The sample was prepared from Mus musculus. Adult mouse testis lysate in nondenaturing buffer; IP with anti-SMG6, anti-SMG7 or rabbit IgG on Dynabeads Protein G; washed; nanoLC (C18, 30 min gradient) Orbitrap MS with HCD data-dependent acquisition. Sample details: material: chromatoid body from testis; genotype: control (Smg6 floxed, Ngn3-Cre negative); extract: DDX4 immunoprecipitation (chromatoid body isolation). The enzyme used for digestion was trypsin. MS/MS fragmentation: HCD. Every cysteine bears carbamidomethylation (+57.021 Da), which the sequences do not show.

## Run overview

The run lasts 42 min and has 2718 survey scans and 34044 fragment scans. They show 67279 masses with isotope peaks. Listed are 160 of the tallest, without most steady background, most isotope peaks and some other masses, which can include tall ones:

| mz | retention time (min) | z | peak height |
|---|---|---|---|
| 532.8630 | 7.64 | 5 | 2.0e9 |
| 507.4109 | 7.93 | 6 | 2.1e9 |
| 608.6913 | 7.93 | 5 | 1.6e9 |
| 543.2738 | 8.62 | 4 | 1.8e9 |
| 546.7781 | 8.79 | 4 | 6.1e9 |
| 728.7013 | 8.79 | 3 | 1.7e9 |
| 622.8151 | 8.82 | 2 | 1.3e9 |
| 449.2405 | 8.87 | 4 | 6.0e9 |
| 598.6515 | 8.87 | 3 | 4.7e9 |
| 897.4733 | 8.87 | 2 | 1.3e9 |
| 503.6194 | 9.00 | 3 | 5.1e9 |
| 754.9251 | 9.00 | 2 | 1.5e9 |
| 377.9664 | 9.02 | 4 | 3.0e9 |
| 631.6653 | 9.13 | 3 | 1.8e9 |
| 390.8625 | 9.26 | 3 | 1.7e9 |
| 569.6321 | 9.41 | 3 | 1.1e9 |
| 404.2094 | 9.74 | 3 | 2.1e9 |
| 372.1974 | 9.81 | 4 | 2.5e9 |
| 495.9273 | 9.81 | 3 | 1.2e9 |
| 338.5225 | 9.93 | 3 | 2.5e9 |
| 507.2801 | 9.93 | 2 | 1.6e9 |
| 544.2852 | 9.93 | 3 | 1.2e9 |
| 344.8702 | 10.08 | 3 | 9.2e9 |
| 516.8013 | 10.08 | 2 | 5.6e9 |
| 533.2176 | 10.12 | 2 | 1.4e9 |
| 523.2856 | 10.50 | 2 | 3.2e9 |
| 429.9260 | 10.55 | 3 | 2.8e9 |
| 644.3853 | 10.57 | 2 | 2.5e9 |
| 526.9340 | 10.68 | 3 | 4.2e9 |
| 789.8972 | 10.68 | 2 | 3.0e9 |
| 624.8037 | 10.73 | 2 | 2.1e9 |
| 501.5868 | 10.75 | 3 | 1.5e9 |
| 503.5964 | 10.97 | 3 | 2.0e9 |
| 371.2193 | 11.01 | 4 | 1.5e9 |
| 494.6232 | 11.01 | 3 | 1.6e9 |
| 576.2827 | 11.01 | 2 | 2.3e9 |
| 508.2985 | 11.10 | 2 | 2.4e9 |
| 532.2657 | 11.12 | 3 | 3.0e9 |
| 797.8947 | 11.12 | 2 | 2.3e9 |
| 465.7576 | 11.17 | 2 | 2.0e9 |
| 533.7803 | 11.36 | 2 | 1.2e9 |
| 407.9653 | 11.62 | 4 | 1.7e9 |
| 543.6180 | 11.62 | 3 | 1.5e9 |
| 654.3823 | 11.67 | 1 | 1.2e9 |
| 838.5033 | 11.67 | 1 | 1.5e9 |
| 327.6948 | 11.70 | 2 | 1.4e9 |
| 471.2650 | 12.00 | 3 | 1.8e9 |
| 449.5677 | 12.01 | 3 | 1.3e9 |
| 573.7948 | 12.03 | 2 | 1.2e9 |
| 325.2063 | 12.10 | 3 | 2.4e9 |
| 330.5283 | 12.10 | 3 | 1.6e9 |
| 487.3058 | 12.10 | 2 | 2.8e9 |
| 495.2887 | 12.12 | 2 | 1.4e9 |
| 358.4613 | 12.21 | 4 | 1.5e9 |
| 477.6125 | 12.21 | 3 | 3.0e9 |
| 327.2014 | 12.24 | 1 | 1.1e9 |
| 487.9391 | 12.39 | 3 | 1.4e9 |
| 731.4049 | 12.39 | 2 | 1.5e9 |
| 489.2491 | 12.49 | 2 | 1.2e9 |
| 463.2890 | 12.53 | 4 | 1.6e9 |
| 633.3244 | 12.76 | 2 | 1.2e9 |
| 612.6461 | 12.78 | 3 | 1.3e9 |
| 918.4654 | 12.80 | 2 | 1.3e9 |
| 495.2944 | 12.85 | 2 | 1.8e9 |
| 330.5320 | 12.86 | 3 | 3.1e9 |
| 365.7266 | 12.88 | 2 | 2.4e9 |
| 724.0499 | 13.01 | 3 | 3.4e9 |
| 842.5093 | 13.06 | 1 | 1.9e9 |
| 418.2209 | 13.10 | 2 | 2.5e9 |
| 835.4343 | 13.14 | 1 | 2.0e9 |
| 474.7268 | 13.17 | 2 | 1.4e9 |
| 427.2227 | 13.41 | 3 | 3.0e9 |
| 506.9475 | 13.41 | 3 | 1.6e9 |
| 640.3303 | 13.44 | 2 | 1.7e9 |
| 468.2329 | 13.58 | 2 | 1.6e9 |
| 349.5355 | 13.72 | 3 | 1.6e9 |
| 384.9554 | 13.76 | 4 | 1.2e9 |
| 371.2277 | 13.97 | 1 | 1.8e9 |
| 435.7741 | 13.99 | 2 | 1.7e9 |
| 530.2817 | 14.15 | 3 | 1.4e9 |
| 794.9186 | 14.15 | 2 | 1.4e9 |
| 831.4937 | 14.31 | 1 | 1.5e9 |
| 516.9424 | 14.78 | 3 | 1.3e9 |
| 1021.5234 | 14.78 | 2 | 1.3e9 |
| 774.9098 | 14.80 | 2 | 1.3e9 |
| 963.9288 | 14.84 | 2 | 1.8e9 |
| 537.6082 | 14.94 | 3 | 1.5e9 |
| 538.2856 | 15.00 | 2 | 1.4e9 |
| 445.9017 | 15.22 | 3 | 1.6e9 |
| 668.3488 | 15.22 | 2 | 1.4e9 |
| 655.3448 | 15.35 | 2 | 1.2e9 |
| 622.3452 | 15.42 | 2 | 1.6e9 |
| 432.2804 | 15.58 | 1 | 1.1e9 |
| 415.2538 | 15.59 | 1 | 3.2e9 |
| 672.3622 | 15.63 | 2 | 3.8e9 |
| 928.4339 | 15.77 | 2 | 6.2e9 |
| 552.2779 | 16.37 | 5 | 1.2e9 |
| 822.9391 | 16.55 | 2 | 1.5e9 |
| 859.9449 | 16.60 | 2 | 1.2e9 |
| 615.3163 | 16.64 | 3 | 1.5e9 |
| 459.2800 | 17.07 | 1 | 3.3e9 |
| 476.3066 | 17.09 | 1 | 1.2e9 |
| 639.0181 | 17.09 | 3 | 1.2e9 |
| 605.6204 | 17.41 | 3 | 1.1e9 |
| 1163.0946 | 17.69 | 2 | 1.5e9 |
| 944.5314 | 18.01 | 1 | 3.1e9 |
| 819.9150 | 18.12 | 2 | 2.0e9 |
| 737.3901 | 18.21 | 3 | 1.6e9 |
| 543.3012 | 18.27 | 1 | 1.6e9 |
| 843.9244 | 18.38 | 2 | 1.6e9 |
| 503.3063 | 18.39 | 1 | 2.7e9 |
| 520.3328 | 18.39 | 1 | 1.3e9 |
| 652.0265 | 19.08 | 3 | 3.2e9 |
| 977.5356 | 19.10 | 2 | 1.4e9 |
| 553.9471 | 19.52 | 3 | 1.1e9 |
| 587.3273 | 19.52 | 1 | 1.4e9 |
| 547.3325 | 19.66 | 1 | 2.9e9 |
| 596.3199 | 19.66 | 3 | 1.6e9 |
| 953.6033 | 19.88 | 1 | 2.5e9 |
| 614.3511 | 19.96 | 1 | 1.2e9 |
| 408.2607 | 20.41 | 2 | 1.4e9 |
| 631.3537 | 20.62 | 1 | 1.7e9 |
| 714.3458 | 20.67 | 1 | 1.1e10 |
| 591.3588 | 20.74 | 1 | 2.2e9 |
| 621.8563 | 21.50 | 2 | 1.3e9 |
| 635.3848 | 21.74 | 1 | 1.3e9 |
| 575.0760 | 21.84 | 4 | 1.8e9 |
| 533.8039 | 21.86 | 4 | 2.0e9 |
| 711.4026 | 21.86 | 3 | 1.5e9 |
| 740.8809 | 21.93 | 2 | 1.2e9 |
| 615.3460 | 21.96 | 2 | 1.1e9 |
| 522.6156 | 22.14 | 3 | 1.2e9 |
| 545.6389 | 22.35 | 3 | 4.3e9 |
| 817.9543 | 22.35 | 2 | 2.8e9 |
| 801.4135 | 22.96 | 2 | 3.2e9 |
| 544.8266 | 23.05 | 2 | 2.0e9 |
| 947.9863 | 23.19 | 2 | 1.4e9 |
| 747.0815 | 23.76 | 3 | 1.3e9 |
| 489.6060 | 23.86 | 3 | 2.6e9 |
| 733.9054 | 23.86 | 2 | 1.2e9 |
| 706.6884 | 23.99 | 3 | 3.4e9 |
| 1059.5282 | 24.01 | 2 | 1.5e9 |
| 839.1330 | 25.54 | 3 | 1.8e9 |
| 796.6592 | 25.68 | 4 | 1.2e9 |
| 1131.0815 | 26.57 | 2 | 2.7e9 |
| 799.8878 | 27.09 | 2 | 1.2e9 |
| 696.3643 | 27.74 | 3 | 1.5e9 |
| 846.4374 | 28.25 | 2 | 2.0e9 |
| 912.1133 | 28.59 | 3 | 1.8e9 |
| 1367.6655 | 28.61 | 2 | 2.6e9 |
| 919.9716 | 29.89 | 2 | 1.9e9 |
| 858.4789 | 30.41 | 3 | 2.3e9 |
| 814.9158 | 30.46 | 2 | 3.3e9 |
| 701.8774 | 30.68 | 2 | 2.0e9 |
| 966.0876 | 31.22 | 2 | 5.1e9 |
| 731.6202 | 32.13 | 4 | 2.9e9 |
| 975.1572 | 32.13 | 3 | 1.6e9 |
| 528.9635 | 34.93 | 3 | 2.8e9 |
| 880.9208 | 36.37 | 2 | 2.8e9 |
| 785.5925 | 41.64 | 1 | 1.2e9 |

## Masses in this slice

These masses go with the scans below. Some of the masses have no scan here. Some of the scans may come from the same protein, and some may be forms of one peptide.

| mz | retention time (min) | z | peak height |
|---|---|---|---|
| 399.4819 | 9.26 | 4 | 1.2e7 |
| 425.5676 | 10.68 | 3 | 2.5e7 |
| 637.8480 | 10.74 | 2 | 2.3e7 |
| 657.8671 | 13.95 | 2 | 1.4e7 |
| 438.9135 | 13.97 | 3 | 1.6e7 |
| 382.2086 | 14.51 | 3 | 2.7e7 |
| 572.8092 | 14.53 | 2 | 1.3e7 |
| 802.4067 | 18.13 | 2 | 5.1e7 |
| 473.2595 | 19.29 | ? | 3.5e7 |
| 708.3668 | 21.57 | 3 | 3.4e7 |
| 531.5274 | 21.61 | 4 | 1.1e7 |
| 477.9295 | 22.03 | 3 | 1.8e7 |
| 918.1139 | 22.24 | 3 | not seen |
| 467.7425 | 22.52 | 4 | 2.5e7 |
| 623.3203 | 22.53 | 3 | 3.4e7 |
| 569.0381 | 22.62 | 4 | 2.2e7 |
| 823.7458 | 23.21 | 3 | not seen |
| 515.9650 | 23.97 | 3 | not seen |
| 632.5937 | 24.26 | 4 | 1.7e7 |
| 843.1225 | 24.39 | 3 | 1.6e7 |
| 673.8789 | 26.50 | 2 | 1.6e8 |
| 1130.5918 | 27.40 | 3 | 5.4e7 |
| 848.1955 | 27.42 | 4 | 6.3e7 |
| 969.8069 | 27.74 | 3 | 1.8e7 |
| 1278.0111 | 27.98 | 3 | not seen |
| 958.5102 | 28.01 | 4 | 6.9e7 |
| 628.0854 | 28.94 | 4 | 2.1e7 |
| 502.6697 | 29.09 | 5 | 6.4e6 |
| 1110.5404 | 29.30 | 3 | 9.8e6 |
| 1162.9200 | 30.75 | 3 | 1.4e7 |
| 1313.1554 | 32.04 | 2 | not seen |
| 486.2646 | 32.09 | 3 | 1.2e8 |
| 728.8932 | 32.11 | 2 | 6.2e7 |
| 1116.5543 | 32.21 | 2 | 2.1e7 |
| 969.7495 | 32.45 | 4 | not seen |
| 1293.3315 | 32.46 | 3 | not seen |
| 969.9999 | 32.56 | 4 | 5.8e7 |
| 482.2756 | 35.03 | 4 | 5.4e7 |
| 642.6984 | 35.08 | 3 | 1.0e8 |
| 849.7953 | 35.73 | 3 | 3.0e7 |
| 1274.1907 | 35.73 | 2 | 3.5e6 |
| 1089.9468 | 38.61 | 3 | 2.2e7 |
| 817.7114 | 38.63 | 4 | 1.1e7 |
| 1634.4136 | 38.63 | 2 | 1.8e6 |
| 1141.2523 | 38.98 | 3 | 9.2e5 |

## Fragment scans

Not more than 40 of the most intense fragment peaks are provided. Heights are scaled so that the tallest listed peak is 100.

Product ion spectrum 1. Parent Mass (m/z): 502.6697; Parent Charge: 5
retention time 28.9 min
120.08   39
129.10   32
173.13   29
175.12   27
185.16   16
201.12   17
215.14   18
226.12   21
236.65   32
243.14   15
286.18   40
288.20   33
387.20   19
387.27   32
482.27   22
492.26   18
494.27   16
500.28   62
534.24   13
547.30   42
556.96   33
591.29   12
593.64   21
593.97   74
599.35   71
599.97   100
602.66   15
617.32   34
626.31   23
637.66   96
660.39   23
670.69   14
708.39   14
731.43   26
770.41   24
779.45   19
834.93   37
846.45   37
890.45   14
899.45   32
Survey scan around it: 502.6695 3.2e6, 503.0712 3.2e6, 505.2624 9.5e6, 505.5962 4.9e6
What each peak is:
ion	m/z
internal SI-CO	173.13
y1	175.12
internal SI	201.12
internal IE-CO	215.14
internal IE	243.14
y2	288.20
b4	387.20
y3	387.27
b5-H2O	482.27
y8^2	492.26
b5	500.28
y4	547.30
y14^3	556.96
b16^3	593.64
b6	599.35
y15^3	599.97
b17^3	617.32
y16^3	637.66
y5	660.39
y17^3	670.69
y18^3	708.39
y6	731.43
y13^2	770.41
y14^2	834.93
y7	846.45
y15-H2O^2	890.45
y15^2	899.45
Potential peptides:
  GSNKLVIEEAERSIHDALCVIR (99%)

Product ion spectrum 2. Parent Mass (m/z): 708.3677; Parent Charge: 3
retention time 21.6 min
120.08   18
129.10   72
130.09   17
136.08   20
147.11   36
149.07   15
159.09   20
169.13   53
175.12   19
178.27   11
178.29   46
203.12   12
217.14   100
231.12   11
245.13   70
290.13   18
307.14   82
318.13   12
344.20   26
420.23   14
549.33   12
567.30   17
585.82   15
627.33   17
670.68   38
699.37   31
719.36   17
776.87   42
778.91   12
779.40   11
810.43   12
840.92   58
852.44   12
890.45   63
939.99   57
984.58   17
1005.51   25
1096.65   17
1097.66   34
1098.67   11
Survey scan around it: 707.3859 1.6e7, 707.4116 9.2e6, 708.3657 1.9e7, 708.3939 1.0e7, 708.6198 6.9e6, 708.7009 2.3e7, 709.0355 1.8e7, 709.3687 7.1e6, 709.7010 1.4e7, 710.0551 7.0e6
What each peak is:
ion	m/z
immonium F	120.08
y1-H2O	129.10
y1-NH3	130.09
y1	147.11
internal MV-CO	203.12
a2	217.14
internal MV	231.12
b2	245.13
y2	307.14
b3	344.20
y3	420.23
y4	567.30
y16^3	670.68
y11^2	719.36
y12^2	776.87
b13^2	778.91
y13^2	840.92
b14^2	852.44
y14^2	890.45
y15^2	939.99
y16^2	1005.51
Potential peptides:
  IMVVKDVEREDIEFICK (99%)

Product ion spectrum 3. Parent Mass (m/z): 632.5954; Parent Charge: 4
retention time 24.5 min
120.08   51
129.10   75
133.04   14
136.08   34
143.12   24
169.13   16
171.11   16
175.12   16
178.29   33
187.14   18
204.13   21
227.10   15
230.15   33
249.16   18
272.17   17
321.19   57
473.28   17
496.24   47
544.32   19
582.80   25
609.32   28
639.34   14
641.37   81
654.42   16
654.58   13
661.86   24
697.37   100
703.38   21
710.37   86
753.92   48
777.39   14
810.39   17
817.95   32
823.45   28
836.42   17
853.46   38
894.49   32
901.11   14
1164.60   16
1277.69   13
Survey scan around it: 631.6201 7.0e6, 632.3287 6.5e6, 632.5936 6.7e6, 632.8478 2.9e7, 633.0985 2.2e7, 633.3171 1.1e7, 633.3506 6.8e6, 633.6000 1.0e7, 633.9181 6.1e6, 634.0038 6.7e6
What each peak is:
ion	m/z
immonium F	120.08
a2	143.12
b2	171.11
y1	175.12
y6^2	321.19
y4	473.28
y5	544.32
y6	641.37
b6	654.42
Potential peptides:
  AVIEKLPEDDKPSFFGLPANIAR (90%)

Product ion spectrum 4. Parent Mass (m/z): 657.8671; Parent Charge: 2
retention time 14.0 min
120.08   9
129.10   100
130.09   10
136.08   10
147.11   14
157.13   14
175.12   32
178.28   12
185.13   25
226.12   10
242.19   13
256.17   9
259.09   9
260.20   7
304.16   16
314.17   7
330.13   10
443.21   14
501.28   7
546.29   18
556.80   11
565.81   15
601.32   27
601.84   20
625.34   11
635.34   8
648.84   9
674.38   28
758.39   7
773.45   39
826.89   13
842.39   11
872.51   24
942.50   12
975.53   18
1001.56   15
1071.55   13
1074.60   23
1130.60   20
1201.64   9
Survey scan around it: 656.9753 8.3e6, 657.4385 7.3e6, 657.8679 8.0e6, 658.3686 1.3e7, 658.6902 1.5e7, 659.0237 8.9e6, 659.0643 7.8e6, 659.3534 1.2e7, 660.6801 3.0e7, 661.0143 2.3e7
What each peak is:
ion	m/z
a2	157.13
y1	175.12
b2	185.13
internal KI	242.19
internal EE	259.09
y2	304.16
b3	314.17
internal AEE	330.13
b4	443.21
y8^2	501.28
y4	546.29
y9-H2O^2	556.80
y9^2	565.81
y10^2	601.32
y5	674.38
y6	773.45
y7	872.51
y8	1001.56
y9	1130.60
y10	1201.64
Potential peptides:
  IAEEVVKIEER (99%)

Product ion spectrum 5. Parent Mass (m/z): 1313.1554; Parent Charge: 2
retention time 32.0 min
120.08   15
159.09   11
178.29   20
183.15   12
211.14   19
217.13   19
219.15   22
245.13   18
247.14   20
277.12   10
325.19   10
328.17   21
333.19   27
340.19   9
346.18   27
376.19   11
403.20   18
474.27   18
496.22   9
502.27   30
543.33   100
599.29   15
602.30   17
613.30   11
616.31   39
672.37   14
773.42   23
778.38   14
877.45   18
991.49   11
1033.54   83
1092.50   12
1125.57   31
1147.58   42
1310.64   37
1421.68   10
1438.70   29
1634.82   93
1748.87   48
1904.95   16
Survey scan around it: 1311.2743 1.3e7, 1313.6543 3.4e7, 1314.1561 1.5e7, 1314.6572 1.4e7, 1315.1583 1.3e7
What each peak is:
ion	m/z
immonium F	120.08
immonium W	159.09
internal PL-CO	183.15
internal PL	211.14
internal PF-CO	217.13
a2	219.15
internal PF	245.13
b2	247.14
internal FE	277.12
internal PVQ	325.19
internal PFT-H2O	328.17
y2	333.19
internal EPL	340.19
internal PFT	346.18
b3	376.19
internal PFTG	403.20
internal PFTGV	502.27
y4	543.33
b5-H2O	602.30
internal PFTGVN	616.31
y5	672.37
y6	773.42
b7	778.38
b8	877.45
b9	991.49
y8	1033.54
y19^2	1125.57
y9	1147.58
y10	1310.64
y11-NH3	1421.68
y11	1438.70
y13	1634.82
y14	1748.87
y16	1904.95
Potential peptides:
  VFEPFTGVNPVQYNPYTEPLWK (99%)

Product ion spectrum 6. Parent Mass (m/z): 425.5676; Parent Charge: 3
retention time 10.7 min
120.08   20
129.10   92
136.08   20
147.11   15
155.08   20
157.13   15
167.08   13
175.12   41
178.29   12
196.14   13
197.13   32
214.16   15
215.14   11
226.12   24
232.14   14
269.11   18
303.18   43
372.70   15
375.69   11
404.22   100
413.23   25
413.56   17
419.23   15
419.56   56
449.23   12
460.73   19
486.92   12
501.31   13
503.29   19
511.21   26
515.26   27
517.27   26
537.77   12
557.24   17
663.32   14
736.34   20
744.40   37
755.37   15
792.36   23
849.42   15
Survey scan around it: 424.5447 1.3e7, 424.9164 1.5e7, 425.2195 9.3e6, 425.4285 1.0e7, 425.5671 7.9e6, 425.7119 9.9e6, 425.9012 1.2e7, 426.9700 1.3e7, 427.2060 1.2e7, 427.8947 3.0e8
What each peak is:
ion	m/z
y1	175.12
a2	214.16
y2	232.14
y3	303.18
y4	404.22
parent-H2O^3	419.56
y8^2	460.73
y5	503.29
y6	663.32
b6-NH3	755.37
y7	792.36
Potential peptides:
  QLLKECVTAGR (99%)

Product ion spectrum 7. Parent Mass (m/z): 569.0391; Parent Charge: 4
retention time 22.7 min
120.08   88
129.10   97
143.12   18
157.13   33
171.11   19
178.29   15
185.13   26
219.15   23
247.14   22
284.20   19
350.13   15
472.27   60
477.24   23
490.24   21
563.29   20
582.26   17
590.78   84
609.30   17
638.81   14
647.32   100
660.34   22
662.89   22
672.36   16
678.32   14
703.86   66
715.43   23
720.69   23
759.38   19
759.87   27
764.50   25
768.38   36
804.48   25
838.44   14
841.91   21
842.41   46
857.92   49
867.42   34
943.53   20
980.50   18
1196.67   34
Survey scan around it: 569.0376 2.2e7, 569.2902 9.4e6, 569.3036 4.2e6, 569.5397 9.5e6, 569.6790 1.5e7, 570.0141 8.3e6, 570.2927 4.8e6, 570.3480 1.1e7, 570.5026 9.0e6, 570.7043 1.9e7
What each peak is:
ion	m/z
immonium F	120.08
internal SDF	350.13
y4	477.24
y8^2	490.24
y10-NH3^2	582.26
y10^2	590.78
y11-NH3^2	638.81
y11^2	647.32
y12^2	703.86
y18^3	720.69
y13-H2O^2	759.38
y13-NH3^2	759.87
y13^2	768.38
y14^2	841.91
y7	842.41
b7	867.42
b8	980.50
Potential peptides:
  IKSDFFELLSNHHLDSQSR (99%)

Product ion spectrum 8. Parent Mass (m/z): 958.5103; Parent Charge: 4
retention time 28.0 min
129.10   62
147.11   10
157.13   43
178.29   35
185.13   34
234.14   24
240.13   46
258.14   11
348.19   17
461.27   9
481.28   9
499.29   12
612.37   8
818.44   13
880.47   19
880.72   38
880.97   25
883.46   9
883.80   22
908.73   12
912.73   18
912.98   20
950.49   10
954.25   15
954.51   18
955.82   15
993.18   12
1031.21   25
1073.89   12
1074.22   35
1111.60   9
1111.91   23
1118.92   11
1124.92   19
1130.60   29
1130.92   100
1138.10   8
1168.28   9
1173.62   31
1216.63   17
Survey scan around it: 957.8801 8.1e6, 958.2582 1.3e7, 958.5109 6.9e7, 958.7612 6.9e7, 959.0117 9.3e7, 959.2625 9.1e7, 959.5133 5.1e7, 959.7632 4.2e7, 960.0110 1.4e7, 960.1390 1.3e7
What each peak is:
ion	m/z
y1-H2O	129.10
y1	147.11
a2	157.13
b2	185.13
y2	234.14
y3	348.19
y4	461.27
b5-H2O	481.28
b5	499.29
b6	612.37
y24^3	883.46
y24^3+i	883.80
parent-NH3^4	954.25
parent-NH3^4+i	954.51
y27^3	993.18
y29^3	1073.89
y29^3+i	1074.22
y31^3	1130.60
y31^3+i	1130.92
Potential peptides:
  ALEKGLEILTDMSRPVQLSDRETLLNSATTSLNSK (90%)

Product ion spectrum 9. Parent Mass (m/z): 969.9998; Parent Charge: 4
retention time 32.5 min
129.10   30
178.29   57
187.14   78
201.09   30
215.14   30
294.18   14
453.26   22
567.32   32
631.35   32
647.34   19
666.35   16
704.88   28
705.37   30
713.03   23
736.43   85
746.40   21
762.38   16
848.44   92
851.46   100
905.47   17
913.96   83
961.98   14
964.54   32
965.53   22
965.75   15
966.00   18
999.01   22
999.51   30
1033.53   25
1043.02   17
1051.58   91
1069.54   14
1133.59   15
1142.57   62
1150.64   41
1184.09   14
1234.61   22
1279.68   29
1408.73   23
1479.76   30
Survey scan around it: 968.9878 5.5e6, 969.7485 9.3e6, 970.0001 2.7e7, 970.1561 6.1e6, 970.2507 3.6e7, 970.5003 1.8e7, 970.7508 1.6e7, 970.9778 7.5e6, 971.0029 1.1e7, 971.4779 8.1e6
What each peak is:
ion	m/z
y1-H2O	129.10
a2	187.14
internal AE	201.09
b2	215.14
y2	294.18
b9^2	453.26
b11^2	567.32
b12^2	631.35
b18^3	647.34
b19^3	666.35
b13^2	704.88
y7	736.43
b14-H2O^2	746.40
b16^2	848.44
y8	851.46
b17^2	913.96
b18-NH3^2	961.98
y9	964.54
b19^2	999.01
b19^2+i	999.51
b20-H2O^2	1033.53
y10	1051.58
b21-NH3^2	1069.54
b22^2	1142.57
y11	1150.64
y23^2	1184.09
b24^2	1234.61
y12	1279.68
y14	1479.76
Potential peptides:
  TIGTKPVAHIDQFTADMLGSAELAEEVSLN[+0.9840]GSGKLFK via the M+1 peak (90%)

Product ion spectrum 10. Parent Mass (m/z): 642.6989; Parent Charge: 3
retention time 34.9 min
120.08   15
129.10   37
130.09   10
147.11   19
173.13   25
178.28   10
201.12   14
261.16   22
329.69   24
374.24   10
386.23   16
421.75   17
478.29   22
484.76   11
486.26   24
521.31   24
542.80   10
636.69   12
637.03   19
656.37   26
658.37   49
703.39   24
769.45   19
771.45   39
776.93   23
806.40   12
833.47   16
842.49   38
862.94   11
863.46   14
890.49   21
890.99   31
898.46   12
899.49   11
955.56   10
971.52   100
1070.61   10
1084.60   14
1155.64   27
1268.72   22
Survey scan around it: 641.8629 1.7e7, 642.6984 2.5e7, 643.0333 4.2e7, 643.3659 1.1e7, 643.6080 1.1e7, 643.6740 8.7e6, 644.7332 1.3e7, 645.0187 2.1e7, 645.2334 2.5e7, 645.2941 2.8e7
What each peak is:
ion	m/z
immonium F	120.08
y1-H2O	129.10
y1-NH3	130.09
y1	147.11
a2	173.13
b2	201.12
y2	261.16
y5^2	329.69
y3	374.24
y6^2	386.23
y7^2	421.75
y8^2	478.29
b9^2	486.26
y4	521.31
b10^2	542.80
parent-H2O^3	636.69
parent-NH3^3	637.03
b6	656.37
y5	658.37
b13^2	703.39
b7	769.45
y6	771.45
b14^2	776.93
b15^2	833.47
y7	842.49
b16^2	890.49
b16^2+i	890.99
b9	971.52
y9	1070.61
b10	1084.60
b11	1155.64
b12	1268.72
Potential peptides:
  SILRDALSDLALHFLNK (99%)

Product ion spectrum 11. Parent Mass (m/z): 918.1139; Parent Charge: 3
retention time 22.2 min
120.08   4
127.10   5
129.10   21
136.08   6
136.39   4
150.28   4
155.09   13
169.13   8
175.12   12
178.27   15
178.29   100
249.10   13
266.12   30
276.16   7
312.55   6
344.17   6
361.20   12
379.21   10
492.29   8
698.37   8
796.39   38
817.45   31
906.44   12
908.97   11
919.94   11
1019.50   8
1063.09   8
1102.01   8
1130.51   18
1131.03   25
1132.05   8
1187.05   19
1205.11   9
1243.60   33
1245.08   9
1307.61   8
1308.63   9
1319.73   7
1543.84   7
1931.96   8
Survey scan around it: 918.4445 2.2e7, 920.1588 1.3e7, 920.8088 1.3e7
What each peak is:
ion	m/z
y1	175.12
b2-NH3	249.10
b2	266.12
b3-H2O	361.20
b3	379.21
b4	492.29
y14^2	796.39
y8	817.45
y10	1019.50
y19^2	1102.01
y20^2	1130.51
y21^2	1187.05
y22^2	1243.60
b22-NH3^2	1245.08
y23^2	1307.61
Potential peptides:
  HQLLGHIDMDTREWSDGVLTNSAR via the M+1 peak (90%)

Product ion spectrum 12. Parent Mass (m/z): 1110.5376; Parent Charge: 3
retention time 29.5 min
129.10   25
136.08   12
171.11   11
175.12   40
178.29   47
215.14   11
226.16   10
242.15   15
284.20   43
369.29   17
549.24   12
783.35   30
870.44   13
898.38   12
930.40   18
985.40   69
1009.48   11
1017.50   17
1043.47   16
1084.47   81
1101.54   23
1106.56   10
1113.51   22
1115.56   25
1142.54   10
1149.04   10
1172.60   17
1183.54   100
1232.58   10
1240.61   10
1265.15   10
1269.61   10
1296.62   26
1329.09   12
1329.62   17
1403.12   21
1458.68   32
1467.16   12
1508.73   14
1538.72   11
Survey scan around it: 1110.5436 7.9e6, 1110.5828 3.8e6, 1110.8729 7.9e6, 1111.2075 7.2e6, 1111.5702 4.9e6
What each peak is:
ion	m/z
immonium Y	136.08
b2	171.11
y1	175.12
internal PK	226.16
internal IQ	242.15
b3	284.20
y4	549.24
y6	783.35
y8	985.40
y9	1084.47
y19^2	1113.51
y20^2	1149.04
b21^2	1172.60
y10	1183.54
y11	1296.62
y23^2	1329.09
y13	1538.72
Potential peptides:
  IGLIQFCLSAPKTDMDNQIVVSDYAQMDR via the M+1 peak (80%)
  IGLIQ[+0.9840]FCLSAPKTDMDNQIVVSDYAQMDR (15%)
A deamidated peptide is hard to tell from a heavier isotope of the unmodified one.

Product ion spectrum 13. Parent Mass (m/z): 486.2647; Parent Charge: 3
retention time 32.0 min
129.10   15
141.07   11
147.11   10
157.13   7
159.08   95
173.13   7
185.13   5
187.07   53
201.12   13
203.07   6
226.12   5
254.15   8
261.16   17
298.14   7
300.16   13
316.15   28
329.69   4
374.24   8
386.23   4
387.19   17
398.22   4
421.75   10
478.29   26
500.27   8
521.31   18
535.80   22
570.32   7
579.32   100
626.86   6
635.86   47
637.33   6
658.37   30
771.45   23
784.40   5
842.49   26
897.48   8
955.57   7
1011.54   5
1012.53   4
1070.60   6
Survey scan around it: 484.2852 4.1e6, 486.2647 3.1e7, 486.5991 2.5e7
Compared with scan 10, the neutral mass is about 469.30 Da lighter. The peaks in common include that scan's y5, y5^2, y6, y6^2, y7, y7^2, y8^2 and y9. Moved by the same mass: scan 10's b6 to 187.07 (b2 here), b7 to 300.16 (b3 here).
What each peak is:
ion	m/z
y1-H2O	129.10
y1	147.11
internal AL-CO	157.13
a2	159.08
internal LS-CO	173.13
internal AL	185.13
b2	187.07
internal LS	201.12
internal SD	203.07
y2	261.16
internal LSD-H2O	298.14
b3	300.16
internal LSD	316.15
y5^2	329.69
y3	374.24
y6^2	386.23
b4	387.19
internal LHF	398.22
y7^2	421.75
y8^2	478.29
y4	521.31
y9^2	535.80
y10-H2O^2	570.32
y10^2	579.32
y11-H2O^2	626.86
y11^2	635.86
y5	658.37
y6	771.45
y7	842.49
y8	955.57
y9	1070.60
Potential peptides:
  DALSDLALHFLNK (99%)

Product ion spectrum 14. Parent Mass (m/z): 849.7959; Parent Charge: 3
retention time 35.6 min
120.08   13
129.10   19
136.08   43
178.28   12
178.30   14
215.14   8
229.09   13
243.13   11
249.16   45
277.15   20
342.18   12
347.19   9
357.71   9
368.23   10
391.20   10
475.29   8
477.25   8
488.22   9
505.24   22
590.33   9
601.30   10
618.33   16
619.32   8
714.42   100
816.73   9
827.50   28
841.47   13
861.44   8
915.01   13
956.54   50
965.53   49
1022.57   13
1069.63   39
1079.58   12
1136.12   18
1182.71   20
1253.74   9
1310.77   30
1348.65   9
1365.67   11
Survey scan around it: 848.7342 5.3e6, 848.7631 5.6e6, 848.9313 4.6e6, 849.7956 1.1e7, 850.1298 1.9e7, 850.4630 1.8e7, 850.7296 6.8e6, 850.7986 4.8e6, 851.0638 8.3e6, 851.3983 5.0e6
What each peak is:
ion	m/z
immonium F	120.08
y1-H2O	129.10
immonium Y	136.08
internal IT	215.14
internal NN	229.09
internal EL	243.13
a2	249.16
b2	277.15
internal NNI	342.18
y3	347.19
y7^2	357.71
internal PAAK	368.23
b3	391.20
y4	475.29
a4	477.25
b4-NH3	488.22
b4	505.24
a5	590.33
b5-NH3	601.30
b5	618.33
y7	714.42
y8	827.50
y16^2	841.47
y17^2	915.01
y9	956.54
y18^2	965.53
y10	1069.63
y21^2	1136.12
y11	1182.71
y12	1253.74
y13	1310.77
b12-NH3	1348.65
b12	1365.67
Potential peptides:
  LYNNITFEELGALLEIPAAKAEK (99%)

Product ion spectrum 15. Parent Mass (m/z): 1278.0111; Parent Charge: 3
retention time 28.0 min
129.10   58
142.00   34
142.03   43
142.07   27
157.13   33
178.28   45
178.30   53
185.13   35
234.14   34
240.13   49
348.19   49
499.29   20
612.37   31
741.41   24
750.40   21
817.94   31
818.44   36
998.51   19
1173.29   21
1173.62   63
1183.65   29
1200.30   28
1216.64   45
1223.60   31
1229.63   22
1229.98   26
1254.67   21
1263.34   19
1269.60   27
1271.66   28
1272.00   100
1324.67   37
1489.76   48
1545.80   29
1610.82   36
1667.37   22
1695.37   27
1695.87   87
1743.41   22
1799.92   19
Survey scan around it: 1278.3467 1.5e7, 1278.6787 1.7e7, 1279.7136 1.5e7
What each peak is:
ion	m/z
y1-H2O	129.10
a2	157.13
b2	185.13
y2	234.14
y3	348.19
b5	499.29
b6	612.37
b7	741.41
y7	750.40
y15^2	817.94
y15^2+i	818.44
y32^3	1173.29
y32^3+i	1173.62
b11	1183.65
parent-H2O^3	1271.66
parent-NH3^3	1272.00
y24^2	1324.67
y28^2	1545.80
y31^2	1695.37
y31^2+i	1695.87
Potential peptides:
  ALEKGLEILTDMSRPVQLSDRETLLNSATTSLNSK via the M+1 peak (25%)
  ALEKGLEILTDMSRPVQ[+0.9840]LSDRETLLNSATTSLNSK (10%)
  none of these (65%)

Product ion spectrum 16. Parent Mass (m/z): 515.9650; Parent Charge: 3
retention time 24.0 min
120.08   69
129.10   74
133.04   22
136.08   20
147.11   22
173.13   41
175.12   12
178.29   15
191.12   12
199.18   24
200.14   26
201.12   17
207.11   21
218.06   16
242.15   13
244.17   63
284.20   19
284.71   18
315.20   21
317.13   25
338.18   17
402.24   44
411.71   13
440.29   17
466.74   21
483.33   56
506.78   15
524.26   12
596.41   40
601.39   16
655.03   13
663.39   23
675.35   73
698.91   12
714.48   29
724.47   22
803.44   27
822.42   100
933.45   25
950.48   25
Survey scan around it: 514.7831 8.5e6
What each peak is:
ion	m/z
immonium F	120.08
y1-H2O	129.10
immonium C(cam)	133.04
y1	147.11
internal LS-CO	173.13
b2	200.14
internal LS	201.12
internal IQ	242.15
y2	244.17
internal IGL	284.20
y3	315.20
y6^2	338.18
y4	402.24
y7^2	411.71
y8-H2O^2	466.74
b5	483.33
b6	596.41
y6	675.35
b7	724.47
y7	822.42
y8-NH3	933.45
y8	950.48
Potential peptides:
  AKIGLIQFCLSAPK (99%)

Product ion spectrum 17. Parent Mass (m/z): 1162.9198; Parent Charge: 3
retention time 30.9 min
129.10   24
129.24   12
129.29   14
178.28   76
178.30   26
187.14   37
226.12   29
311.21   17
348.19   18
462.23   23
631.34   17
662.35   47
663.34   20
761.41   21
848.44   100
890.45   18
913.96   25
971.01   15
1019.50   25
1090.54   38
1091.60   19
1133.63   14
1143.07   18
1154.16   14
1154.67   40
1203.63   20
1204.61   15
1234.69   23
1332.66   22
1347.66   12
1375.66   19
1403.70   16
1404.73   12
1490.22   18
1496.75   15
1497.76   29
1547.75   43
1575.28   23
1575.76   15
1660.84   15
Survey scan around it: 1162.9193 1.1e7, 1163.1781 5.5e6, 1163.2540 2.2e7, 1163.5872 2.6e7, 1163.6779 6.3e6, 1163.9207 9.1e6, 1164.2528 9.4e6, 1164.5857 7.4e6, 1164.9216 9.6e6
What each peak is:
ion	m/z
y1-H2O	129.10
a2	187.14
y4	348.19
y5	462.23
b12^2	631.34
y7	662.35
y8	761.41
b16^2	848.44
y9	890.45
b17^2	913.96
y10	1019.50
y11	1090.54
b11	1133.63
y12	1203.63
y13	1332.66
y14	1403.70
y16	1547.75
y17	1660.84
Potential peptides:
  TIGTKPVAHIDQFTADMLGSAELAEEVSLNGSGK (90%)

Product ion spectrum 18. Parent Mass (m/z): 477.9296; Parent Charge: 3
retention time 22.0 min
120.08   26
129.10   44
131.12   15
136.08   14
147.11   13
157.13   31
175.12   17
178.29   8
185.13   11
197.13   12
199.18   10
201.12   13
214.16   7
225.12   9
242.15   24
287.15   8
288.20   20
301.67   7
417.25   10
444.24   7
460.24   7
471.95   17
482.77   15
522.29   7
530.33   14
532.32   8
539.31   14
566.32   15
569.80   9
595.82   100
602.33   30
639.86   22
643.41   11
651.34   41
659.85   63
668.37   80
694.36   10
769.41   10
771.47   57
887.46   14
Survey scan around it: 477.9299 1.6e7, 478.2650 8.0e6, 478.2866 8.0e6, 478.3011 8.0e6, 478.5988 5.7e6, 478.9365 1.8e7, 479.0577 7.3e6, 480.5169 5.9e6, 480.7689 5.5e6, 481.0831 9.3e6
What each peak is:
ion	m/z
immonium F	120.08
y1	175.12
a2	214.16
b2-NH3	225.12
b2	242.15
y2	288.20
y3	417.25
y7^2	444.24
y8^2	522.29
y9^2	595.82
y10-NH3^2	651.34
y10^2	659.85
y7	887.46
Potential peptides:
  LQFRPPFEEIR (99%)

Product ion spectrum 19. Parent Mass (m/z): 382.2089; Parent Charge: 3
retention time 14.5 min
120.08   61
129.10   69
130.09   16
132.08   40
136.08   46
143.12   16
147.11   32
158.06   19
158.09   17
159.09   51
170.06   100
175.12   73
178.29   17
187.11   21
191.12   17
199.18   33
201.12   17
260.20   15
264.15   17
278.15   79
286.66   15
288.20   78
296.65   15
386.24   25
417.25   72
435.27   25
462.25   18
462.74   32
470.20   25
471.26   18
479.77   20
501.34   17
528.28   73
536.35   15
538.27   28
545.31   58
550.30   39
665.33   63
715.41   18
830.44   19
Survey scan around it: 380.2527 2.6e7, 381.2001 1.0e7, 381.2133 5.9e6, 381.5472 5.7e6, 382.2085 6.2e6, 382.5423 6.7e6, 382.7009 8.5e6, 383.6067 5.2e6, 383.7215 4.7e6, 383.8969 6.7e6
What each peak is:
ion	m/z
b2^2	158.09
immonium W	159.09
y1	175.12
y4-H2O^2	264.15
y2	288.20
y3	417.25
b4-NH3	470.20
y8-NH3^2	471.26
y8^2	479.77
y4-NH3	528.28
y4	545.31
y6	715.41
y7	830.44
Potential peptides:
  WKDGLQELR (99%)

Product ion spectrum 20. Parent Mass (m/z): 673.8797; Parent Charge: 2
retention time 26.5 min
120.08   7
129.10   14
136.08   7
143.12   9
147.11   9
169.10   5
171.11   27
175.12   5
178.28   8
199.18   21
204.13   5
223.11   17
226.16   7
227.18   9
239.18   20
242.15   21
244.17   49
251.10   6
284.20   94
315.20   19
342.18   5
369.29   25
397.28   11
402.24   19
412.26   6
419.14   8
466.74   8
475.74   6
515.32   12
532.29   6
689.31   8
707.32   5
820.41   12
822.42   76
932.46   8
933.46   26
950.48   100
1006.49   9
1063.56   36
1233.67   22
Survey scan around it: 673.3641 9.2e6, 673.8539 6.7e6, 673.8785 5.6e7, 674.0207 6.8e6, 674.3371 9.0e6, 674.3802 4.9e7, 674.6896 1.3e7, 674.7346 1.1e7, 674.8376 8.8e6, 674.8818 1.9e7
Against scan 16, the neutral mass is about 199.13 Da lighter. The peaks in common include that scan's y1, y2, y3, y4, y7 and y8. Moved by the same mass: that scan's b5 to 284.20 (b3 here), b6 to 397.28 (b4 here).
What each peak is:
ion	m/z
immonium F	120.08
y1-H2O	129.10
a2	143.12
y1	147.11
internal AP	169.10
b2	171.11
internal LI-CO	199.18
y2-H2O	226.16
internal LI	227.18
internal IQ	242.15
y2	244.17
b3	284.20
y3	315.20
a4	369.29
b4	397.28
y4	402.24
internal GLIQ	412.26
y8-H2O^2	466.74
y8^2	475.74
y5	515.32
y9^2	532.29
y7	822.42
y8-H2O	932.46
y8-NH3	933.46
y8	950.48
y9	1063.56
y11	1233.67
Potential peptides:
  IGLIQFCLSAPK (99%)

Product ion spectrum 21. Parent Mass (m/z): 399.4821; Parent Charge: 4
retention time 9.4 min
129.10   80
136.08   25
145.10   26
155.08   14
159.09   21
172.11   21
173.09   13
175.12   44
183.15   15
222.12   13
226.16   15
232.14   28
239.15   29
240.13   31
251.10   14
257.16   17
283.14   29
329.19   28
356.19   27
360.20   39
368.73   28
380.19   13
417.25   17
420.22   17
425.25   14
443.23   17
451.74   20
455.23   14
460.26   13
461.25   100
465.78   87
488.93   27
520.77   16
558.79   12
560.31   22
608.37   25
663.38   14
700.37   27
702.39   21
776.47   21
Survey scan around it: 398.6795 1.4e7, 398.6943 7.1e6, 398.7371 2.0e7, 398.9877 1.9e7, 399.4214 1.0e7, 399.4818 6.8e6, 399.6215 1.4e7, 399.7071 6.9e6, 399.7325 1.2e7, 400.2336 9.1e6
What each peak is:
ion	m/z
y1-H2O	129.10
a2	145.10
b2-H2O	155.08
b2	173.09
internal PGQ	283.14
y7^2	368.73
internal PGQP	380.19
y8^2	417.25
b5	455.23
y9^2	465.78
y13^2	663.38
Potential peptides:
  TAPGQPLPPHGKPLGK (90%)
Likely interfering peptide: KQPAPKPTALVTQGR/4 at m/z 398.74, with y1 175.12, y2 232.14, b2 257.16, y3 360.20, b4 425.25, y4 461.25, y5 560.31

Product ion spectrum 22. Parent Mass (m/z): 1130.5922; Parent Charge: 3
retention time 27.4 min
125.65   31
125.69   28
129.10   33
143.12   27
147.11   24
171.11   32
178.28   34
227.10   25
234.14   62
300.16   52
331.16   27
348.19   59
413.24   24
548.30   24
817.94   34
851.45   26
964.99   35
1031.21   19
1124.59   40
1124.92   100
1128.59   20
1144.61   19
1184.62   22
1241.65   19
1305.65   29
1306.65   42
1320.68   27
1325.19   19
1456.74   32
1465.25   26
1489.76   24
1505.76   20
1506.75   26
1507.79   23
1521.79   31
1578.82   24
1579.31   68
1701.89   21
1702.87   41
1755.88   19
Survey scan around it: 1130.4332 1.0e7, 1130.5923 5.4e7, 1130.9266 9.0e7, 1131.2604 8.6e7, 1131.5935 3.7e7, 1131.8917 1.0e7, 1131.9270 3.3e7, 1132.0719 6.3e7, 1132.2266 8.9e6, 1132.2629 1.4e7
Against scan 8, this peptide measures about 441.26 Da lighter. Recurring here: that scan's y1, y2 and y3. Shifted by that mass: scan 8's b6 to 171.11 (b2 here).
What each peak is:
ion	m/z
y1-H2O	129.10
a2	143.12
y1	147.11
b2	171.11
y2	234.14
b3	300.16
y3-NH3	331.16
y3	348.19
b4	413.24
y5	548.30
y15^2	817.94
parent-H2O^3	1124.59
parent-NH3^3	1124.92
y21-H2O^2	1128.59
b21^2	1184.62
b22^2	1241.65
b24^2	1320.68
b27-NH3^2	1456.74
b27^2	1465.25
b28^2	1521.79
b29^2	1578.82
b29^2+i	1579.31
b16	1755.88
Potential peptides:
  GLEILTDMSRPVQLSDRETLLNSATTSLNSK (90%)

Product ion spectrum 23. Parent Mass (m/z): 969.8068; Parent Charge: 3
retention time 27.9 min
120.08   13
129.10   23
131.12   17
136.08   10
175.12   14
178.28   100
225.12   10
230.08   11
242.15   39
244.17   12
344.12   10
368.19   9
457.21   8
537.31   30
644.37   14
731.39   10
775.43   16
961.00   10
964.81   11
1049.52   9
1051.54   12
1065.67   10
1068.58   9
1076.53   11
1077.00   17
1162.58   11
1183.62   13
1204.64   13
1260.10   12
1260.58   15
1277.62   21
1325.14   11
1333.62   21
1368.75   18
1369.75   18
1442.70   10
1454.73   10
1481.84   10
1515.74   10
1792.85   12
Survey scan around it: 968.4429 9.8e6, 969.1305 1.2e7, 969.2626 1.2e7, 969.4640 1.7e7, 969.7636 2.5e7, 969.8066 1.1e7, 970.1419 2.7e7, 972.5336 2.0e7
What each peak is:
ion	m/z
immonium F	120.08
y1	175.12
b2-NH3	225.12
b2	242.15
internal GPNV	368.19
y6	644.37
y10	1049.52
y19^2	1076.53
y11	1162.58
y23^2	1260.10
y12-NH3	1260.58
y12	1277.62
y24-NH3^2	1325.14
y24^2	1333.62
y14	1515.74
Potential peptides:
  IQFGPNVNFVFETHDLSCASPATISR (90%)

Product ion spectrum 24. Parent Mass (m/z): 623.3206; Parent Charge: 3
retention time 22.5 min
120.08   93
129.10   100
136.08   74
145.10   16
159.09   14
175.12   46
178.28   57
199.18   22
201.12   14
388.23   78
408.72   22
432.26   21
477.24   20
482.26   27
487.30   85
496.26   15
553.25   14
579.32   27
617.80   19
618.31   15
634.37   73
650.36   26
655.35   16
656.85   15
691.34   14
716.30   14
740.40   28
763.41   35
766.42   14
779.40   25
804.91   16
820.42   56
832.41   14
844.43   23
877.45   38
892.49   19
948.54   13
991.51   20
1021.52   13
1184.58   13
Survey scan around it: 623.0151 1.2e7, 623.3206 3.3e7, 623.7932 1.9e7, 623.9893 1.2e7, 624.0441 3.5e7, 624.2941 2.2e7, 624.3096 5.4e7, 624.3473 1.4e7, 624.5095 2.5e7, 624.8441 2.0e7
What each peak is:
ion	m/z
immonium F	120.08
y1	175.12
y4	388.23
y5	487.30
b8^2	496.26
b10^2	617.80
y6	634.37
y7	763.41
y14^2	804.91
b7	844.43
y8	877.45
b8	991.51
Potential peptides:
  MKDREALFNEFVAAAR (99%)
Likely interfering peptide: TADHQYMEGFKYELEAFKER/4 at m/z 623.79, with y3 432.26, y4 579.32, y5 650.36, b6 716.30, y6 779.40, y7 892.49

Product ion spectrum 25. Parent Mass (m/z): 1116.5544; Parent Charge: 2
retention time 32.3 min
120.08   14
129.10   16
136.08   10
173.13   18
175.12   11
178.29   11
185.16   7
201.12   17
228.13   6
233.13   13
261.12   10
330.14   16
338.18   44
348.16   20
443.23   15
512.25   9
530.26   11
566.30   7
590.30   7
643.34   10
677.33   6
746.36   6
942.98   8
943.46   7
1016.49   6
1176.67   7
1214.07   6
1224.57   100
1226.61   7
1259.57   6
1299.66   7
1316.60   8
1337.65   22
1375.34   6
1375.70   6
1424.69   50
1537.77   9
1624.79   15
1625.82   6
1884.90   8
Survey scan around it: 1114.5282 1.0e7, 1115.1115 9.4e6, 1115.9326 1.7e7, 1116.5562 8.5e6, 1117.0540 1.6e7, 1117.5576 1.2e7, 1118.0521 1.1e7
What each peak is:
ion	m/z
immonium F	120.08
immonium Y	136.08
a2	173.13
y1	175.12
b2	201.12
internal PY-CO	233.13
internal PY	261.12
internal PYS-H2O	330.14
y2	338.18
internal PYS	348.16
y4	566.30
b5-H2O	590.30
b6-H2O	677.33
y17^2	1016.49
y10	1224.57
y11	1337.65
y12	1424.69
y13	1537.77
y14	1624.79
y16	1884.90
Potential peptides:
  SIFPYSISLPNSCSILDYR (99%)

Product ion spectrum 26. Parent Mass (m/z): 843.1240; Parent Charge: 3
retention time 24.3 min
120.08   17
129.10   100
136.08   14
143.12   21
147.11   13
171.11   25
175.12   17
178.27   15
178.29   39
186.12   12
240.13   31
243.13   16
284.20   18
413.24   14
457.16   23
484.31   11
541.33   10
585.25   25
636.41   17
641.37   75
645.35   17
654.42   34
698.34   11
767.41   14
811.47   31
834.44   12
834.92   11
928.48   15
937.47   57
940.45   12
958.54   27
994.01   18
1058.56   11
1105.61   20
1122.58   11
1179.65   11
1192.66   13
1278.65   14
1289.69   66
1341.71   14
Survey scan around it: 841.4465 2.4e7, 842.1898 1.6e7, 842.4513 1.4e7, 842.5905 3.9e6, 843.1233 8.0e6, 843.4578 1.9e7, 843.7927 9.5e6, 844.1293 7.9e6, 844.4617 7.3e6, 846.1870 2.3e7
The same neutral mass as scan 3, at another charge and at about the same time. Recurring here: that scan's b2, b6, y1 and y6.
What each peak is:
ion	m/z
immonium F	120.08
a2	143.12
b2	171.11
y1	175.12
internal IE	243.13
b3	284.20
b4	413.24
internal PEDD	457.16
internal IEKL	484.31
b5	541.33
internal PEDDK	585.25
b6-H2O	636.41
y6	641.37
y12^2	645.35
b6	654.42
y8	811.47
y17-H2O^2	928.48
y17^2	937.47
y9	958.54
y18^2	994.01
y10	1105.61
y20^2	1122.58
y11	1192.66
y12	1289.69
Potential peptides:
  AVIEKLPEDDKPSFFGLPANIAR (99%)

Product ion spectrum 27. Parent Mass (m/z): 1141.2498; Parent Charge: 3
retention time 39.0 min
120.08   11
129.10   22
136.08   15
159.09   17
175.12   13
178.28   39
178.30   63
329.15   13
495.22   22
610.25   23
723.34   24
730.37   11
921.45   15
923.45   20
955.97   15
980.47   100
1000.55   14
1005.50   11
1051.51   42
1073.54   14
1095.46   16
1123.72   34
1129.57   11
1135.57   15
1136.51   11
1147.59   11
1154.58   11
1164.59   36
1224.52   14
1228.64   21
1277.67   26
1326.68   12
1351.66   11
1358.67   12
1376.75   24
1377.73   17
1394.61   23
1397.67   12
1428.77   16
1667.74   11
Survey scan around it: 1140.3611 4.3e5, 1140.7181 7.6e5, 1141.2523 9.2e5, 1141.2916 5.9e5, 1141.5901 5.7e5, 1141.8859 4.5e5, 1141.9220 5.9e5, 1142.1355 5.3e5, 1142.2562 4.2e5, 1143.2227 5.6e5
What each peak is:
ion	m/z
y1-H2O	129.10
y4	495.22
y5	610.25
y6	723.34
b18-H2O^2	921.45
y8	923.45
y9	980.47
b9	1000.55
y10	1051.51
parent-NH3^3	1135.57
y11	1164.59
y12	1277.67
y13	1376.75
Potential peptides:
  MLVELSKAQDIEAGDGTTSVVIIAGSLLDSCTK (90%)

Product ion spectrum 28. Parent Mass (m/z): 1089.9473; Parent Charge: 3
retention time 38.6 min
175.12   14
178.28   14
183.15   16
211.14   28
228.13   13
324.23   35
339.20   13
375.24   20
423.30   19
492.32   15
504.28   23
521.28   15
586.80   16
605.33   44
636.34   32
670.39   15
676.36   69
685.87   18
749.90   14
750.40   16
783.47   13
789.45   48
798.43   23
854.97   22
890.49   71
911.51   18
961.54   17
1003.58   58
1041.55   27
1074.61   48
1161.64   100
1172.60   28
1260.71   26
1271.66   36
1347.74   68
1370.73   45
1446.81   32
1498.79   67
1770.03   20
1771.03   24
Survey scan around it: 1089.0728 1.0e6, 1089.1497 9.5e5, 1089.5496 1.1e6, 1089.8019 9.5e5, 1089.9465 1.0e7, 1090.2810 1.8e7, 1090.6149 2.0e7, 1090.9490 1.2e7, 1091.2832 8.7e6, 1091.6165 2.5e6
What each peak is:
ion	m/z
y1	175.12
internal PL-CO	183.15
internal PL	211.14
internal NI	228.13
internal PLL	324.23
b4-NH3	339.20
y3	375.24
internal PLLV	423.30
y4	504.28
b10^2	521.28
b11^2	586.80
y5	605.33
b12^2	636.34
b7	670.39
y6	676.36
b13^2	685.87
b14^2	749.90
b14^2+i	750.40
b8	783.47
y7	789.45
b15^2	798.43
b16^2	854.97
y8	890.49
b17^2	911.51
y9	1003.58
b10	1041.55
y10	1074.61
y11	1161.64
b11	1172.60
y12	1260.71
b12	1271.66
y13	1347.74
b13	1370.73
y14	1446.81
b14	1498.79
y17	1770.03
y17+i	1771.03
Potential peptides:
  KGGISNILEEMVVQPLLVSVSALTLATETVR (99%)

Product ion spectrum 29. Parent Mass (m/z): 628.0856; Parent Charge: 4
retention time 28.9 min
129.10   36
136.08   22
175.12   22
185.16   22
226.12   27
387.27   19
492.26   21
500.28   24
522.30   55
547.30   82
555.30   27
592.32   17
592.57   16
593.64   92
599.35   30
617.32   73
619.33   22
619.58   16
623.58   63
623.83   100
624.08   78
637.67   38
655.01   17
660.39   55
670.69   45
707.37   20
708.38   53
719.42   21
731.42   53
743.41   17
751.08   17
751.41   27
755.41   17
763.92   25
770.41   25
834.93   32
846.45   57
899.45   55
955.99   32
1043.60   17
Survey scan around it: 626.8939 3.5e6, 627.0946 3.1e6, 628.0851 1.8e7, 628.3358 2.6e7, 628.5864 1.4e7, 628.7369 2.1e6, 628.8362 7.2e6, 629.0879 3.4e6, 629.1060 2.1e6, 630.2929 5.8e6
The same neutral mass as scan 1, in a different charge state and at about the same time. The peaks in common include that scan's y7, y8^2, y13^2, y14^2, y15^2, y16^3, y17^3 and y18^3.
What each peak is:
ion	m/z
y1	175.12
y3	387.27
y8^2	492.26
b5	500.28
y4	547.30
b15^3	555.30
y10^2	592.32
b16^3	593.64
b6	599.35
b17^3	617.32
parent-H2O^4	623.58
parent-NH3^4	623.83
parent-NH3^4+i	624.08
y16^3	637.67
b18^3	655.01
y5	660.39
y17^3	670.69
b13^2	707.37
y18^3	708.38
y6	731.42
y19^3	751.08
y19^3+i	751.41
b14-NH3^2	755.41
b14^2	763.92
y13^2	770.41
y14^2	834.93
y7	846.45
y15^2	899.45
y16^2	955.99
Potential peptides:
  GSNKLVIEEAERSIHDALCVIR (99%)

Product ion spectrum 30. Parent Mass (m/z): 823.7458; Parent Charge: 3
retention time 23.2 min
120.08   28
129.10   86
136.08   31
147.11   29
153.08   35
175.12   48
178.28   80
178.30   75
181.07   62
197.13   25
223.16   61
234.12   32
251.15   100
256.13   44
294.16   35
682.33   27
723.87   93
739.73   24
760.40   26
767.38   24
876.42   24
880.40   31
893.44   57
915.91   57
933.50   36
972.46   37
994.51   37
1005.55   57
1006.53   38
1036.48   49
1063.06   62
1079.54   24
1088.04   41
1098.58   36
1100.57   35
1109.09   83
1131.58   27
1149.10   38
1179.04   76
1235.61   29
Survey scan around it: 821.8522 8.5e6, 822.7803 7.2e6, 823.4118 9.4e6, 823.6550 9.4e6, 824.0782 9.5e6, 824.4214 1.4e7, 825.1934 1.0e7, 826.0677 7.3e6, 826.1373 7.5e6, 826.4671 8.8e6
What each peak is:
ion	m/z
immonium F	120.08
immonium Y	136.08
y1	175.12
b13^2	767.38
b15^2	876.42
y8	1006.53
Potential peptides:
  DLKMIHGYPMIYAFALNWER via the M+1 peak (50%)
  CLVHCKMGVSRSASTVIAYAMK (10%)
  none of these (40%)
The evidence is split between these peptides.

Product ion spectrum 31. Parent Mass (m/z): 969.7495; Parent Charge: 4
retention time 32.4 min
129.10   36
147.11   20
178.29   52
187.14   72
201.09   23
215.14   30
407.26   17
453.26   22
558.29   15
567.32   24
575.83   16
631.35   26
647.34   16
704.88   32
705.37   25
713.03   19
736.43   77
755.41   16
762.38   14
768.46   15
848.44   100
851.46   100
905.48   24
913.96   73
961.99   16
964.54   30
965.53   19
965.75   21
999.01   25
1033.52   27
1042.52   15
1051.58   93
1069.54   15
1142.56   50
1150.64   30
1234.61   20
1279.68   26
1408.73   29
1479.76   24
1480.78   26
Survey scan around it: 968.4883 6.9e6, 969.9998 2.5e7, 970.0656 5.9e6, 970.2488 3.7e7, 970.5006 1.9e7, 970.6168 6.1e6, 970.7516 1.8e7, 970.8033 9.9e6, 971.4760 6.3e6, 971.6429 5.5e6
Relative to scan 17, this peptide measures about 389.23 Da heavier. Recurring here: scan 17's b12^2, b16^2 and b17^2. Shifted by that mass: scan 17's y5 to 851.46 (y8 here), y7 to 1051.58 (y10 here), y8 to 1150.64 (y11 here), y9 to 1279.68 (y12 here), y11 to 1479.76 (y14 here).
What each peak is:
ion	m/z
y1-H2O	129.10
y1	147.11
a2	187.14
internal AE	201.09
b2	215.14
y3	407.26
b9^2	453.26
b11^2	567.32
y11^2	575.83
b12^2	631.35
b18^3	647.34
b13^2	704.88
y7	736.43
b14^2	755.41
b8	768.46
b16^2	848.44
y8	851.46
b17^2	913.96
b18-NH3^2	961.99
y9	964.54
b19^2	999.01
b20-H2O^2	1033.52
b20^2	1042.52
y10	1051.58
b21-NH3^2	1069.54
b22^2	1142.56
y11	1150.64
b24^2	1234.61
y12	1279.68
y14	1479.76
Potential peptides:
  TIGTKPVAHIDQFTADMLGSAELAEEVSLN[+0.9840]GSGKLFK (99%)

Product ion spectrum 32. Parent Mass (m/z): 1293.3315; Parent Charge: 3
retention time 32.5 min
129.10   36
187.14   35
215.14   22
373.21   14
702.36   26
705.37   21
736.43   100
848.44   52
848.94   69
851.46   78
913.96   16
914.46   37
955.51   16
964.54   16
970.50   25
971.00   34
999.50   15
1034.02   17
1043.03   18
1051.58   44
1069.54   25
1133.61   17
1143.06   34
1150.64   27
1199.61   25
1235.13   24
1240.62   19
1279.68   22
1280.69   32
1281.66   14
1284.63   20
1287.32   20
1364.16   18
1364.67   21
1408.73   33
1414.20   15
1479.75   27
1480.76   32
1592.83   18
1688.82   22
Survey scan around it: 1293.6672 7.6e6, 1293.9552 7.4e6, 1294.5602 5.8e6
What each peak is:
ion	m/z
y1-H2O	129.10
a2	187.14
b2	215.14
b4	373.21
y7	736.43
b16^2	848.44
b16^2+i	848.94
y8	851.46
b17^2	913.96
b17^2+i	914.46
y9	964.54
b18^2	970.50
b18^2+i	971.00
b20-NH3^2	1034.02
y10	1051.58
b21-NH3^2	1069.54
y11-NH3	1133.61
y11	1150.64
y12	1279.68
y12+i	1280.69
y13	1408.73
y14	1479.75
y14+i	1480.76
y15	1592.83
Potential peptides:
  TIGTKPVAHIDQFTADMLGSAELAEEVSLN[+0.9840]GSGKLFK via the M+2 peak (90%)

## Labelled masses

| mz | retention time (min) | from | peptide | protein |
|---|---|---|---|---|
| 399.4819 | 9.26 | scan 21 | TAPGQPLPPHGKPLGK | Dync2h1 |
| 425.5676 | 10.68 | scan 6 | QLLKECVTAGR | Dync2h1 |
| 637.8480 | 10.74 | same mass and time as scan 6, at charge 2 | QLLKECVTAGR | Dync2h1 |
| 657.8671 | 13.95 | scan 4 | IAEEVVKIEER | Dync2h1 |
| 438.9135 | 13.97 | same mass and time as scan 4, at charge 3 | IAEEVVKIEER | Dync2h1 |
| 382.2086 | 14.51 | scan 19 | WKDGLQELR | Dync2h1 |
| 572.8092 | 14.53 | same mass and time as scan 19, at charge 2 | WKDGLQELR | Dync2h1 |
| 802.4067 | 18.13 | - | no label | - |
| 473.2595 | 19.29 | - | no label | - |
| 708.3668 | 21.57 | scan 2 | IMVVKDVEREDIEFICK | Cct4 |
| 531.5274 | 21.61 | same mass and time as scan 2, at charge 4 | IMVVKDVEREDIEFICK | Cct4 |
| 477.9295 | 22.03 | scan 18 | LQFRPPFEEIR | Dync2h1 |
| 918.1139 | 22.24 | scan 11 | HQLLGHIDMDTREWSDGVLTNSAR via the M+1 peak | Dync2h1 |
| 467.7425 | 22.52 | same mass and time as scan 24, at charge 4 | MKDREALFNEFVAAAR | Tcerg1 |
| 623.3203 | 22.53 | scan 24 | MKDREALFNEFVAAAR | Tcerg1 |
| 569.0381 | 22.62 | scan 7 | IKSDFFELLSNHHLDSQSR | Tcerg1 |
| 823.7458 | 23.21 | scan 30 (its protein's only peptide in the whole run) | DLKMIHGYPMIYAFALNWER via the M+1 peak (uncertain) | Sult1b1, if the peptide is right (rests on one peptide) |
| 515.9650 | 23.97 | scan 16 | AKIGLIQFCLSAPK | Cct4 |
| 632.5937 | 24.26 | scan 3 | AVIEKLPEDDKPSFFGLPANIAR | Dync2h1 |
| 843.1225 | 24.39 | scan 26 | AVIEKLPEDDKPSFFGLPANIAR | Dync2h1 |
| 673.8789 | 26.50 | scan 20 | IGLIQFCLSAPK | Cct4 |
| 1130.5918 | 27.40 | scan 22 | GLEILTDMSRPVQLSDRETLLNSATTSLNSK | Cct4 |
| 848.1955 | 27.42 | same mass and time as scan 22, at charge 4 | GLEILTDMSRPVQLSDRETLLNSATTSLNSK | Cct4 |
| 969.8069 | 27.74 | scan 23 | IQFGPNVNFVFETHDLSCASPATISR | Dync2h1 |
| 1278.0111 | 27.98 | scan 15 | ALEKGLEILTDMSRPVQLSDRETLLNSATTSLNSK via the M+1 peak (only a guess) | Cct4, if the peptide is right |
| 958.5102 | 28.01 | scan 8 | ALEKGLEILTDMSRPVQLSDRETLLNSATTSLNSK | Cct4 |
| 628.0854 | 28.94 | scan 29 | GSNKLVIEEAERSIHDALCVIR | Cct4 |
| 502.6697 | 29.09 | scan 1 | GSNKLVIEEAERSIHDALCVIR | Cct4 |
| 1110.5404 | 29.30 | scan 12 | IGLIQFCLSAPKTDMDNQIVVSDYAQMDR via the M+1 peak (uncertain) | Cct4 |
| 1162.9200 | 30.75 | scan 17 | TIGTKPVAHIDQFTADMLGSAELAEEVSLNGSGK | Cct4 |
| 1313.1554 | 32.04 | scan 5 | VFEPFTGVNPVQYNPYTEPLWK | Dync2h1 |
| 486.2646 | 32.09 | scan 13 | DALSDLALHFLNK | Cct4 |
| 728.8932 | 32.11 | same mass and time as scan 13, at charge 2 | DALSDLALHFLNK | Cct4 |
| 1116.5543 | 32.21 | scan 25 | SIFPYSISLPNSCSILDYR | Dync2h1 |
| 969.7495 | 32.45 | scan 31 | TIGTKPVAHIDQFTADMLGSAELAEEVSLN[+0.9840]GSGKLFK | Cct4 |
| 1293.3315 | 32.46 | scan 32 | TIGTKPVAHIDQFTADMLGSAELAEEVSLN[+0.9840]GSGKLFK via the M+2 peak | Cct4 |
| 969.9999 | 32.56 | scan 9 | TIGTKPVAHIDQFTADMLGSAELAEEVSLN[+0.9840]GSGKLFK via the M+1 peak | Cct4 |
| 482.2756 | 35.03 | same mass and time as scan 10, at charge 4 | SILRDALSDLALHFLNK | Cct4 |
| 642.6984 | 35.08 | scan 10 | SILRDALSDLALHFLNK | Cct4 |
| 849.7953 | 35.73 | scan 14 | LYNNITFEELGALLEIPAAKAEK | Cops4 |
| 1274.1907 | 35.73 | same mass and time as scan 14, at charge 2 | LYNNITFEELGALLEIPAAKAEK | Cops4 |
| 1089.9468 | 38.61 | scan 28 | KGGISNILEEMVVQPLLVSVSALTLATETVR | Cct4 |
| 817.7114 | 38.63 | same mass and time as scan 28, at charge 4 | KGGISNILEEMVVQPLLVSVSALTLATETVR | Cct4 |
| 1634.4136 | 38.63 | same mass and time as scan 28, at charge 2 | KGGISNILEEMVVQPLLVSVSALTLATETVR | Cct4 |
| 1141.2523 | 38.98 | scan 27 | MLVELSKAQDIEAGDGTTSVVIIAGSLLDSCTK | Cct4 |

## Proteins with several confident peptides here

- Scans 1, 2, 8, 9, 10, 12, 13, 16, 17, 20, 22, 27, 28, 29, 31 and 32: 13 peptides of T-complex protein 1 subunit delta (Cct4, P80315). These scans cover residues 90-122, 140-174, 244-274, 303-319, 322-375, 392-413 and 497-527 of its 539 residues. Scan 15 may belong here too.
- Scans 3, 4, 5, 6, 11, 18, 19, 21, 23, 25 and 26: 10 peptides of Cytoplasmic dynein 2 heavy chain 1 (Dync2h1, Q45VK7). These scans cover residues 361-382, 718-726, 786-796, 1513-1523, 2016-2039, 2084-2109, 2586-2601, 2959-2969 and 3962-4003 of its 4306 residues.
- Scans 7 and 24: 2 peptides of Transcription elongation regulator 1 (Tcerg1, Q8CGF7). These scans cover residues 768-783 and 797-815 of its 1100 residues.